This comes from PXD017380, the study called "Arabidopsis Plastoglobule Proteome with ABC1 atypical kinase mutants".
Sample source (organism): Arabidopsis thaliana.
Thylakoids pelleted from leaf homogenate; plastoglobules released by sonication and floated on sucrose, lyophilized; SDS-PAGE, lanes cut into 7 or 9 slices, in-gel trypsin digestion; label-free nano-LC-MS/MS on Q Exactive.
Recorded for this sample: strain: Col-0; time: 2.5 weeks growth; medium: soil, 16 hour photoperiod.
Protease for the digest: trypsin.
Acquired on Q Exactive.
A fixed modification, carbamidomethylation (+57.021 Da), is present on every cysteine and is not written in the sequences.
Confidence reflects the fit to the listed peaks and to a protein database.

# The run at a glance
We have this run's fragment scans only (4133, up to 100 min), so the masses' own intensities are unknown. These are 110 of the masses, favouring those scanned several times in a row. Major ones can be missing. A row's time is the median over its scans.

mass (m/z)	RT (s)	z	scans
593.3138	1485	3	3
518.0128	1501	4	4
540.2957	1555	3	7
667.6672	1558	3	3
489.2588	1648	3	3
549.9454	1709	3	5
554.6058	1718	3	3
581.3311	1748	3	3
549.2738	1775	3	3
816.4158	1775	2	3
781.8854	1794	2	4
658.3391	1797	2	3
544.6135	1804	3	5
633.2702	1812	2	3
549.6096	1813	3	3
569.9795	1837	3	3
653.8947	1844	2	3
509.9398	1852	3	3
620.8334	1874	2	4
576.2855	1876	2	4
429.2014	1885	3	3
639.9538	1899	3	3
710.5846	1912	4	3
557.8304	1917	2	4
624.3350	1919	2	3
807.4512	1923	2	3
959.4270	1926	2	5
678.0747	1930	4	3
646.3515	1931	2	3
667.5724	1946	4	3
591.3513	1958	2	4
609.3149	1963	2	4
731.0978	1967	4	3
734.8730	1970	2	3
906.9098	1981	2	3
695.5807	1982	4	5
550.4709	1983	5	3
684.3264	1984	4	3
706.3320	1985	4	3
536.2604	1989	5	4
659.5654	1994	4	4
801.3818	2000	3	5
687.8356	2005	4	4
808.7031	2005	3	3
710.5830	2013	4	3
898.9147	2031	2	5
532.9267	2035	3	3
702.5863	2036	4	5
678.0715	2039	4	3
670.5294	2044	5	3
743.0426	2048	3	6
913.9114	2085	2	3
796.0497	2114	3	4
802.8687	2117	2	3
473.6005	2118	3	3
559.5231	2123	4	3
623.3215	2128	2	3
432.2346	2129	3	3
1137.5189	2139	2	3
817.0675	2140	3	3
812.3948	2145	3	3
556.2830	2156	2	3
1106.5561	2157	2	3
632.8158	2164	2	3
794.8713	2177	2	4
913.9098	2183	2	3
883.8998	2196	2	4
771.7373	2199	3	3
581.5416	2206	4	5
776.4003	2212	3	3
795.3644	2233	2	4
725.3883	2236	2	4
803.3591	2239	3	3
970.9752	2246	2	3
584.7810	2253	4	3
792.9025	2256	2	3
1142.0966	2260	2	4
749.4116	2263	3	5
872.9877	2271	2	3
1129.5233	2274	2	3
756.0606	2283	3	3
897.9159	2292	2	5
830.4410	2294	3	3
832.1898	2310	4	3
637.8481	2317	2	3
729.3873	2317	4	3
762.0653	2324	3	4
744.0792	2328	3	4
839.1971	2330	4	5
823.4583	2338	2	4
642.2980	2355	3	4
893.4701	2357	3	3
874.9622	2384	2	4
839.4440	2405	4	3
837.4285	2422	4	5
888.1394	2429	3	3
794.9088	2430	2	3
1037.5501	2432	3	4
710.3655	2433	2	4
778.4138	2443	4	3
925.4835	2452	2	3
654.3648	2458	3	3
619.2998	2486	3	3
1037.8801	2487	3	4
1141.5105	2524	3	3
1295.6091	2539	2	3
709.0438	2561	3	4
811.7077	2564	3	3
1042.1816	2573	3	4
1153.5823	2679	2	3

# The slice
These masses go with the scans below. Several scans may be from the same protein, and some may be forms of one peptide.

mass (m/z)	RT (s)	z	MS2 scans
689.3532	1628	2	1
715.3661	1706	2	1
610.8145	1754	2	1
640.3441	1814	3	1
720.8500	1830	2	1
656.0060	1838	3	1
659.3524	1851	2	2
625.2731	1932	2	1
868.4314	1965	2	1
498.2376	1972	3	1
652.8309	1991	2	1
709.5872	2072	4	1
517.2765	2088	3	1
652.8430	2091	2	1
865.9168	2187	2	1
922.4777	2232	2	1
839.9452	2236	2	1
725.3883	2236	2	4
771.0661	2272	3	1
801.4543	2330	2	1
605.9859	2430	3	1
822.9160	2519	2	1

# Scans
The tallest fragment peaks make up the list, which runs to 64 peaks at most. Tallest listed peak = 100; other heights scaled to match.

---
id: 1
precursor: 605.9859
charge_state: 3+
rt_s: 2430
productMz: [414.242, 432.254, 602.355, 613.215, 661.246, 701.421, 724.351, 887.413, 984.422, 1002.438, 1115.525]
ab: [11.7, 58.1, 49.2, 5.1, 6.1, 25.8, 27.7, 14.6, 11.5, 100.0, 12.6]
Candidates: {"LLSSGELYDIVGIPTSK plus an aluminium ion in place of three protons (+23.958 Da), site not determined": "toss-up"}
From: Probable ribose-5-phosphate isomerase 3, chloroplastic (RPI3, Q9S726), if the peptide is right
Interpreted peaks: 414.24: y4-H2O, 432.25: y4, 602.36: y6, 701.42: y7, 724.35: b7, 887.41: b8, 984.42: b9-H2O, 1002.44: b9, 1115.53: b10

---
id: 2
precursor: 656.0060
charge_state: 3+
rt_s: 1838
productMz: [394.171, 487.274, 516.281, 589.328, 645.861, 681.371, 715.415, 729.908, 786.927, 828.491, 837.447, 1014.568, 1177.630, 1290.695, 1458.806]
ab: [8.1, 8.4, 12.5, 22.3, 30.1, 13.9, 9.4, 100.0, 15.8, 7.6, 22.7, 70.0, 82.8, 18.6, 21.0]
Candidates: {"YETNPALYGELAKGQSPK": "near certain"}
From: Beta carbonic anhydrase 1, chloroplastic (BCA1, P27140) (or a close relative)
Interpreted peaks: 516.28: y5, 645.86: y12++, 681.37: y13++, 715.42: y7, 729.91: y14++, 786.93: y15++, 828.49: y8, 837.45: y16++, 1014.57: y10, 1177.63: y11, 1458.81: y14

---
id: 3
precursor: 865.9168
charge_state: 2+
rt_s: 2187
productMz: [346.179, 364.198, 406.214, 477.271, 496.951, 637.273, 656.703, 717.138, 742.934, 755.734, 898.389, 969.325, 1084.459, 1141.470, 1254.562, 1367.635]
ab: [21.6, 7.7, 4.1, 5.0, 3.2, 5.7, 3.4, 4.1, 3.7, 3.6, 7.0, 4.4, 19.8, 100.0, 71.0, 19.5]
Candidates: {"YSIIIGGENFGCGSSR(+14.02)": "long shot"}
From: 3-isopropylmalate dehydratase small subunit 1 (SSU1, Q9ZW85) (or a close relative), if the peptide is right
Interpreted peaks: 346.18: b3-H2O, 477.27: b4, 637.27: y6, 898.39: y8, 1084.46: y10, 1141.47: y11, 1254.56: y12, 1367.64: y13

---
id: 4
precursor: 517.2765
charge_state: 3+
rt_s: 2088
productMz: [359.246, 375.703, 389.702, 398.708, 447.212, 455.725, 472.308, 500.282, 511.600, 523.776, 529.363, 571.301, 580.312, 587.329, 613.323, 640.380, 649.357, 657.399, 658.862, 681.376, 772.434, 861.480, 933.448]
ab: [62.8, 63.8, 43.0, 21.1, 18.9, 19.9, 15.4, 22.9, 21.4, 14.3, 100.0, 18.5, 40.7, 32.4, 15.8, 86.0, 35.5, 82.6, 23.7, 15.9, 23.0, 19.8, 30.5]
Candidates: unidentified

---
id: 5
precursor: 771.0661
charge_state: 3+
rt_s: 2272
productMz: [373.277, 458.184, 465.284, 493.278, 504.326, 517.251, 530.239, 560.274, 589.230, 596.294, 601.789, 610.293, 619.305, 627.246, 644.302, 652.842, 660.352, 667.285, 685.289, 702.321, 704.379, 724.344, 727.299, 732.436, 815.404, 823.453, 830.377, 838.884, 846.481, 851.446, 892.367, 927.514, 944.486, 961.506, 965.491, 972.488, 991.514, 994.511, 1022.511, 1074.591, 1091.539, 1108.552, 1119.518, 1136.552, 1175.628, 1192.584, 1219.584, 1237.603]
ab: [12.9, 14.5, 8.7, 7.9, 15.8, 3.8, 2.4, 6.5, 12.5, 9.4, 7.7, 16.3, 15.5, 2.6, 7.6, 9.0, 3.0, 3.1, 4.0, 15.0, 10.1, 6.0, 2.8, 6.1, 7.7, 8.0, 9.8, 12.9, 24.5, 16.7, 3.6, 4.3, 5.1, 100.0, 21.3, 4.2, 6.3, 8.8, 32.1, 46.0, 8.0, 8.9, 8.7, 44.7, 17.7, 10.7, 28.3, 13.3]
Candidates: unidentified

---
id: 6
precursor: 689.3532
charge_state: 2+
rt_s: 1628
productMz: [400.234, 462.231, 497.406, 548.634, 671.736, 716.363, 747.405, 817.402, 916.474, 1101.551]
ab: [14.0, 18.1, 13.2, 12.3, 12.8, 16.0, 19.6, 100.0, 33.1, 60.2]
Candidates: {"LYGQITAACPQR": "very likely"}
From: glutathione transferase (AN1_LOCUS22500, A0A654G1Y5)
Interpreted peaks: 400.23: y3, 462.23: b4, 747.41: b7, 916.47: y8, 1101.55: y10

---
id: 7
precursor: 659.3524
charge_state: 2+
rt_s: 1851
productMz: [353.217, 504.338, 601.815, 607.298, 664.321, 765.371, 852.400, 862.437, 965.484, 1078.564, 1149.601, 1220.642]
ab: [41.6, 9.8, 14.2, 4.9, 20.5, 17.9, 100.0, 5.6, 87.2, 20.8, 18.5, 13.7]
Candidates: {"PAAIISTGGGFGGGR": "near certain"}
From: NADPH:quinone oxidoreductase (NQR, Q9LK88)
Interpreted peaks: 353.22: b4, 601.82: y14-H2O++, 607.30: y7, 664.32: y8, 765.37: y9, 852.40: y10, 965.48: y11, 1078.56: y12, 1149.60: y13, 1220.64: y14

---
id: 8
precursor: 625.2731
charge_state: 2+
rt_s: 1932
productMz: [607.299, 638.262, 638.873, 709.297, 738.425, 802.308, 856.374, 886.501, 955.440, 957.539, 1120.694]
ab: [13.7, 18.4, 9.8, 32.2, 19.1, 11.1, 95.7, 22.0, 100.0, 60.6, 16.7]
Candidates: unidentified

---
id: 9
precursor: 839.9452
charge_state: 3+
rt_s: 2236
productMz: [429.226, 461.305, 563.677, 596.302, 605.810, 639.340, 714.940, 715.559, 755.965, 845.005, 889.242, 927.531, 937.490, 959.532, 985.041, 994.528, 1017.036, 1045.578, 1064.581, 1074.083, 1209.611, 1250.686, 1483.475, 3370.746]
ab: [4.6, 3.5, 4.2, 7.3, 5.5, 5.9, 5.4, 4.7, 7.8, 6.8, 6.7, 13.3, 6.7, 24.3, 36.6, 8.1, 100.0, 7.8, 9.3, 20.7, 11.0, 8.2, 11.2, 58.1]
Candidates: unassigned

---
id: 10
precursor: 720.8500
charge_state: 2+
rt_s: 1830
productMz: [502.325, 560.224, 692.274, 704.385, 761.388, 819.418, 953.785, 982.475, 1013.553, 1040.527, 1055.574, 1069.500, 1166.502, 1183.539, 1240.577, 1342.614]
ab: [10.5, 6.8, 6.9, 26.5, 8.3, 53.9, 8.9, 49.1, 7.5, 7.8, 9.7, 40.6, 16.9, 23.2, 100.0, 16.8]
Candidates: {"VTGNSYDSDELLK": "near certain"}
From: PsbP domain-containing protein 6, chloroplastic (PPD6, Q9LXX5)
Interpreted peaks: 502.33: y4, 704.39: y6, 819.42: y7, 982.48: y8, 1069.50: y9, 1183.54: y10, 1240.58: y11

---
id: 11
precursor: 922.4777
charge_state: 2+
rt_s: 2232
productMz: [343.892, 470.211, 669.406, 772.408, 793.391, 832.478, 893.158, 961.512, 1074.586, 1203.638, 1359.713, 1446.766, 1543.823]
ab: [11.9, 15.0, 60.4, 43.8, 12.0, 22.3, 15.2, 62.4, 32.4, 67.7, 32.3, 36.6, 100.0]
Candidates: {"WNPSK(+27.99)EIEYPGQVLR": "very likely"}
From: Oxygen-evolving enhancer protein 2-1, chloroplastic (PSBP1, Q42029)
Interpreted peaks: 669.41: y6, 772.41: y13++, 832.48: y7, 961.51: y8, 1074.59: y9, 1203.64: y10, 1359.71: y11, 1446.77: y12, 1543.82: y13

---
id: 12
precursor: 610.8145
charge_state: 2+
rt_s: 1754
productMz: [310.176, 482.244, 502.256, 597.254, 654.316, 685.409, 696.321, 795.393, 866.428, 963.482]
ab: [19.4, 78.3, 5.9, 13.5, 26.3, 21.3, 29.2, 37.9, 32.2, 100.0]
Candidates: {"GTVPAVVDGDYK": "near certain"}
From: Glutathione S-transferase F9 (GSTF9, O80852)
Interpreted peaks: 310.18: y2, 482.24: y9++, 597.25: y5, 696.32: y6, 795.39: y7, 866.43: y8, 963.48: y9

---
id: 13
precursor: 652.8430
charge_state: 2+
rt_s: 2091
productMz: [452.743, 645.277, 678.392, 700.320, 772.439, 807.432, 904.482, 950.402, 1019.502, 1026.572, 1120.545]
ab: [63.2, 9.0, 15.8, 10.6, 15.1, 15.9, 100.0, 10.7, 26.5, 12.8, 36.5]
Candidates: {"LATDPEAFAELK": "very likely"}
From: Chlorophyll a-b binding protein 2, chloroplastic (LHCB1.1, P0CJ48) (or a close relative)
Interpreted peaks: 452.74: y8++, 678.39: y6, 807.43: y7, 904.48: y8, 1019.50: y9, 1120.55: y10

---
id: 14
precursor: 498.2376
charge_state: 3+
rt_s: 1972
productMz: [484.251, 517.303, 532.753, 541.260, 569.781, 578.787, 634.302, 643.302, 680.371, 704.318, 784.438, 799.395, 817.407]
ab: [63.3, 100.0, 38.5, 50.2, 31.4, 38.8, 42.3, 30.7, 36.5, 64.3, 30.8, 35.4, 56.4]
Candidates: {"YETNPALYGELAK, carrying an aluminium ion in place of three protons (+23.958 Da) at an undetermined site": "toss-up"}
From: Beta carbonic anhydrase 1, chloroplastic (BCA1, P27140) (or a close relative), if the peptide is right
Interpreted peaks: 484.25: y9-H2O++, 541.26: y5, 704.32: y6, 799.40: y7-H2O, 817.41: y7

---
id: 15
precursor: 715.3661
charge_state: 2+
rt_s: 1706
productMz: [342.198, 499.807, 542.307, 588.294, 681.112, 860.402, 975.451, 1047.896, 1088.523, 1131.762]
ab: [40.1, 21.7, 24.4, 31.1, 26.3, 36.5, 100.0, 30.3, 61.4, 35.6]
Candidates: {"IEVIDASNPDQTK": "very likely"}
From: Pyridoxine/pyridoxamine 5'-phosphate oxidase 2 (PPOX2, Q9ZPY1)
Interpreted peaks: 342.20: b3, 588.29: y5, 860.40: y8, 975.45: y9, 1088.52: y10

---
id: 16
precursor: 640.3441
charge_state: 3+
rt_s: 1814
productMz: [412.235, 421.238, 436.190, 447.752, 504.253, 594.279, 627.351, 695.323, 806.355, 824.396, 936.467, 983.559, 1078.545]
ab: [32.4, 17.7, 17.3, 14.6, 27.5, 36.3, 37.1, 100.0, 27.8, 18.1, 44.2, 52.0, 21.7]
Candidates: {"AAKVEQITAALQTGTSSDK": "very likely"}
From: Beta carbonic anhydrase 1, chloroplastic (BCA1, P27140)
Interpreted peaks: 412.24: b8-H2O++, 447.75: b9-H2O++, 504.25: y10++, 594.28: y6, 627.35: b6, 695.32: y7, 806.36: y8-NH3, 936.47: y9, 983.56: b10, 1078.55: y11

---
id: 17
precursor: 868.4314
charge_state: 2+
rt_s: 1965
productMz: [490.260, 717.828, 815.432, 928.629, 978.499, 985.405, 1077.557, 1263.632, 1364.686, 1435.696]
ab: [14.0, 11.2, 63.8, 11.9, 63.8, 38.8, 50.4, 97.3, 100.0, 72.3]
Candidates: {"NSVATGEVYPLDSEVR": "very likely"}
From: 3-isopropylmalate dehydratase small subunit 1 (SSU1, Q9ZW85)
Interpreted peaks: 490.26: y4, 815.43: y7, 978.50: y8, 1077.56: y9, 1263.63: y11, 1364.69: y12, 1435.70: y13

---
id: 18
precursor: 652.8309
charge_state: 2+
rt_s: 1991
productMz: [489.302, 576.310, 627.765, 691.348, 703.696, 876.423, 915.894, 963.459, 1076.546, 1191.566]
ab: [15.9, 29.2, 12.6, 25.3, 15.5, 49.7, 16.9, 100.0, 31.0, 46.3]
Candidates: {"IDISGQN(+0.98)SWVGK": "very likely"}
From: Triosephosphate isomerase, chloroplastic (TIM, Q9SKP6)
Interpreted peaks: 576.31: y5, 691.35: y6, 876.42: y8, 963.46: y9, 1076.55: y10, 1191.57: y11

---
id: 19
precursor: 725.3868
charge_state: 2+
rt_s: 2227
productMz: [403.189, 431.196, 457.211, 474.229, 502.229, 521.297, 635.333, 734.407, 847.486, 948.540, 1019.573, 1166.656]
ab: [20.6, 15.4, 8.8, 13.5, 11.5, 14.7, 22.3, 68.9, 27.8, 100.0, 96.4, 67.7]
Candidates: {"GPEFATIVNSVTSK": "near certain"}
From: Triosephosphate isomerase, chloroplastic (TIM, Q9SKP6)
Interpreted peaks: 431.20: b4, 502.23: b5, 521.30: y5, 635.33: y6, 734.41: y7, 847.49: y8, 948.54: y9, 1019.57: y10, 1166.66: y11

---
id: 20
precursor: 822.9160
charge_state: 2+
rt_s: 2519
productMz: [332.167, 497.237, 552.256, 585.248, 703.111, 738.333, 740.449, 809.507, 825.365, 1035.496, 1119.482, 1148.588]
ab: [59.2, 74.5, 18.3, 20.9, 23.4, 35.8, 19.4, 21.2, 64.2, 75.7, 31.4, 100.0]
Candidates: {"SGGHGVGWSPIIPYAF": "very likely"}
From: PsbP domain-containing protein 4, chloroplastic (PPD4, O49292)
Interpreted peaks: 497.24: y4, 552.26: b7, 738.33: b8, 825.37: b9, 1035.50: b11, 1148.59: b12

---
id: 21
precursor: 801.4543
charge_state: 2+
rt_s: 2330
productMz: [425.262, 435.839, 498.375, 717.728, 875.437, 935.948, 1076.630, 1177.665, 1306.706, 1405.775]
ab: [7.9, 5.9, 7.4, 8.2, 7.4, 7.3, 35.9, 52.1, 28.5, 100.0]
Candidates: {"PVVETGYENLLLVR": "very likely"}
From: Ribosomal RNA small subunit methyltransferase G (At2g45990, A0A178W200)
Interpreted peaks: 1076.63: y9, 1177.67: y10, 1306.71: y11, 1405.78: y12

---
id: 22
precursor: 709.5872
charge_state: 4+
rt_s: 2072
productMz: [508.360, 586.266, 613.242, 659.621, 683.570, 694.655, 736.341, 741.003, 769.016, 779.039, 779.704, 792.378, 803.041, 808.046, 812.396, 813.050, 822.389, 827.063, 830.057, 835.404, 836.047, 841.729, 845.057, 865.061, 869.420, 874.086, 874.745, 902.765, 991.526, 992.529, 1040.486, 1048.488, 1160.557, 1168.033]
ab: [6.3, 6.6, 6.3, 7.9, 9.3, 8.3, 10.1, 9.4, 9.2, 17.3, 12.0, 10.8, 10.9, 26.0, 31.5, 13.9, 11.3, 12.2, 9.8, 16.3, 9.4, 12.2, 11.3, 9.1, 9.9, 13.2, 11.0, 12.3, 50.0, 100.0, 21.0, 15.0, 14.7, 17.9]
Candidates: no peptide assigned

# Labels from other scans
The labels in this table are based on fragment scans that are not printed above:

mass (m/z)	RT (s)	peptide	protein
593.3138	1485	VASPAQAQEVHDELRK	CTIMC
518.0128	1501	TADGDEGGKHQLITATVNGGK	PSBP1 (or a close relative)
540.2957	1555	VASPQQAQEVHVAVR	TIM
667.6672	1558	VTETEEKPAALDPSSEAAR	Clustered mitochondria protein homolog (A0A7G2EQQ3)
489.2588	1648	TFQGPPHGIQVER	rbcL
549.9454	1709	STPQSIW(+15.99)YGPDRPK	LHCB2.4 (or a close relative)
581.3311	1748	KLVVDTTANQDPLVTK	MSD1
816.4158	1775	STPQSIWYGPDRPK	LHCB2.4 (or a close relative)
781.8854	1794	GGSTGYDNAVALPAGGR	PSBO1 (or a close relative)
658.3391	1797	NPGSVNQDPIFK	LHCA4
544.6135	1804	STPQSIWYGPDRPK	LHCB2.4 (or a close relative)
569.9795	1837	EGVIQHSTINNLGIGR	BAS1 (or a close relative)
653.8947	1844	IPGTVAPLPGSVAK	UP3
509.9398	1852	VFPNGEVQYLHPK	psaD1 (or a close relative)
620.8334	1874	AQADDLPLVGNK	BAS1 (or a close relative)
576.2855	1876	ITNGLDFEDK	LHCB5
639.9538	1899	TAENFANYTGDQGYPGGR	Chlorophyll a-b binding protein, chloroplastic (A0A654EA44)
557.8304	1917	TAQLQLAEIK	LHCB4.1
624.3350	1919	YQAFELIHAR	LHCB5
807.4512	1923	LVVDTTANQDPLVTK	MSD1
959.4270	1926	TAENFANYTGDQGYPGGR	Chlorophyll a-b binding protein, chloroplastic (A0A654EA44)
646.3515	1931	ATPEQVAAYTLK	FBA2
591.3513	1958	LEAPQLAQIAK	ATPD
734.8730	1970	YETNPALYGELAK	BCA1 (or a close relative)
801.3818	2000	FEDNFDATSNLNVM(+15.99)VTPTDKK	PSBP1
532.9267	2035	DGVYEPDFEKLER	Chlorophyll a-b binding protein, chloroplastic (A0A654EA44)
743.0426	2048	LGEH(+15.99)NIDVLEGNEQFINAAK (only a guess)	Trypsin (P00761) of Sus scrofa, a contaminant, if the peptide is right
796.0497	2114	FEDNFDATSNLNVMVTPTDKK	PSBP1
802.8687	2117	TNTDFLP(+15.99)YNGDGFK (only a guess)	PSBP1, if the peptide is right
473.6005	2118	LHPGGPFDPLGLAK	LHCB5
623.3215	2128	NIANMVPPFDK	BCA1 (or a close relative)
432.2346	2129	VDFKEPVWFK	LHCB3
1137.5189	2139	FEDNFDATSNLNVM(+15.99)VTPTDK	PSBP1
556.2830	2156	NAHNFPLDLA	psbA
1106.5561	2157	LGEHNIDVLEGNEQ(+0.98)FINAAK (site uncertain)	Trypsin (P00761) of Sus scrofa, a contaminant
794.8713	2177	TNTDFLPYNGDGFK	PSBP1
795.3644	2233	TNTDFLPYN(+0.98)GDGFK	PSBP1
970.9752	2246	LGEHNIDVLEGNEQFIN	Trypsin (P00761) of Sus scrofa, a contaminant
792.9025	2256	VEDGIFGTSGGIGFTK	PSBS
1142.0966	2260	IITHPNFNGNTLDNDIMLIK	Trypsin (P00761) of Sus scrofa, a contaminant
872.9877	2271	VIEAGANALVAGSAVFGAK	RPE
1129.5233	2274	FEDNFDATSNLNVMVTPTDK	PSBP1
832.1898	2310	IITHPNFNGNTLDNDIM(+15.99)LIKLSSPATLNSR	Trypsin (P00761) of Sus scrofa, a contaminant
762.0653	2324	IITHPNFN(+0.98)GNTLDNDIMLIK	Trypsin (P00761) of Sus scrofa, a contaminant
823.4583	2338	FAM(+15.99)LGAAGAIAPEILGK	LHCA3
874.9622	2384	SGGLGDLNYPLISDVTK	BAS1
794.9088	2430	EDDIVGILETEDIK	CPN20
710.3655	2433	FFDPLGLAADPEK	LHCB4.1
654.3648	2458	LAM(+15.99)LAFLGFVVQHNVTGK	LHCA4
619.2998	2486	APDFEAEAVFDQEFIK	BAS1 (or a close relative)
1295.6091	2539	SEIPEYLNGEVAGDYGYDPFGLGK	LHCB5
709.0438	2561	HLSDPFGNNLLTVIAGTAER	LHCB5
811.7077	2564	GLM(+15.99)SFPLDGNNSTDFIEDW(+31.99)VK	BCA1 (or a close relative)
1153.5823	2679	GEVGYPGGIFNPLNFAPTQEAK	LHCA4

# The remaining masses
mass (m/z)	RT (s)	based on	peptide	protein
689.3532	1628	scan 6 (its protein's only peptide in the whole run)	LYGQITAACPQR	glutathione transferase (A0A654G1Y5) (rests on one peptide)
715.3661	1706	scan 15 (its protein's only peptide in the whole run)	IEVIDASNPDQTK	PPOX2 (rests on one peptide)
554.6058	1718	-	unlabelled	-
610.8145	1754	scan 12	GTVPAVVDGDYK	GSTF9
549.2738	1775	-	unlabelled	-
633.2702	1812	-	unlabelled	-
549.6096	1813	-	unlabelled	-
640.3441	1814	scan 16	AAKVEQITAALQTGTSSDK	BCA1
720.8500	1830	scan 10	VTGNSYDSDELLK	PPD6
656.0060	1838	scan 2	YETNPALYGELAKGQSPK	BCA1 (or a close relative)
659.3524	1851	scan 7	PAAIISTGGGFGGGR	NQR
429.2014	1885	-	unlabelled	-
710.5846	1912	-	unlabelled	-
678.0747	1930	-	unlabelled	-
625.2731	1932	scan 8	unlabelled	-
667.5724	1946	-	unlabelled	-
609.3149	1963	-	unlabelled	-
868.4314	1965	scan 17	NSVATGEVYPLDSEVR	SSU1
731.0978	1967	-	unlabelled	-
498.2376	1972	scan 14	YETNPALYGELAK plus an aluminium ion in place of three protons (+23.958 Da), site not determined (only a guess)	BCA1 (or a close relative), if the peptide is right
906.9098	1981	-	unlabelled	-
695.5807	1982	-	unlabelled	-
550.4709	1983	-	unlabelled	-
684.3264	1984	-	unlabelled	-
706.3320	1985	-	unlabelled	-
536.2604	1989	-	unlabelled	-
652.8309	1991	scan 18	IDISGQN(+0.98)SWVGK	TIM
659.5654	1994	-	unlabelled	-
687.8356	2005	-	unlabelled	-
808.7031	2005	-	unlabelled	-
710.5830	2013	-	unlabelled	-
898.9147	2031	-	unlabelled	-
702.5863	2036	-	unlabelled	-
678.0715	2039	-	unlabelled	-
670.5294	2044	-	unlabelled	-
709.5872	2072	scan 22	unlabelled	-
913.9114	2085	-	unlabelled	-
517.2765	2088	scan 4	unlabelled	-
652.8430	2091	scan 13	LATDPEAFAELK	LHCB1.1 (or a close relative)
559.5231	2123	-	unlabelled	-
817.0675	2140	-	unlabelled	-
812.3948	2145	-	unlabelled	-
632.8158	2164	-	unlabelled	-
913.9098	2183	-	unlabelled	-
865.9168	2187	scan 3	YSIIIGGENFGCGSSR(+14.02) (only a guess)	SSU1 (or a close relative), if the peptide is right
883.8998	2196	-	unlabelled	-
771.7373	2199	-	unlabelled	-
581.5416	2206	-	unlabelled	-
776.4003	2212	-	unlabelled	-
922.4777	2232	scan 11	WNPSK(+27.99)EIEYPGQVLR	PSBP1
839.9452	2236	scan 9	unlabelled	-
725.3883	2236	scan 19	GPEFATIVNSVTSK	TIM
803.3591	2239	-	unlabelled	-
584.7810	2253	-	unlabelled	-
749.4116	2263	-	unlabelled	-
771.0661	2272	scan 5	unlabelled	-
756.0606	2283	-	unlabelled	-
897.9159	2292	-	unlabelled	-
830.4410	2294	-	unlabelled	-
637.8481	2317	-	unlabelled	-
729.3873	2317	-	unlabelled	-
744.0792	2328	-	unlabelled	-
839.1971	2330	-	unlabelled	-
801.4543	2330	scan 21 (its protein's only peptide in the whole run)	PVVETGYENLLLVR	Ribosomal RNA small subunit methyltransferase G (A0A178W200) (rests on one peptide)
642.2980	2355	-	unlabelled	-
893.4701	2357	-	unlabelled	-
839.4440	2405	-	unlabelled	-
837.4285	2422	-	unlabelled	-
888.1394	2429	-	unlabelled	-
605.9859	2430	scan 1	LLSSGELYDIVGIPTSK with an aluminium ion in place of three protons (+23.958 Da); the site is not settled (only a guess)	RPI3, if the peptide is right
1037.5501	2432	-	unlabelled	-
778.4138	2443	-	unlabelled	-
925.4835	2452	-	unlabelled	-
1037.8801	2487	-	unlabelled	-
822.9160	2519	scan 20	SGGHGVGWSPIIPYAF	PPD4
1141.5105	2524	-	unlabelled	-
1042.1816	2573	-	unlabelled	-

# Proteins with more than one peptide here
- Scans 2 and 16: 2 peptides of Beta carbonic anhydrase 1, chloroplastic (BCA1, P27140). These scans cover residues 105-123 and 144-161 of its 347 residues. 1 of the peptides could also come from a close relative. Scan 14 may belong here too.
- Scans 18 and 19: 2 peptides of Triosephosphate isomerase, chloroplastic (TIM, Q9SKP6). These scans cover residues 119-130 and 298-311 of its 315 residues.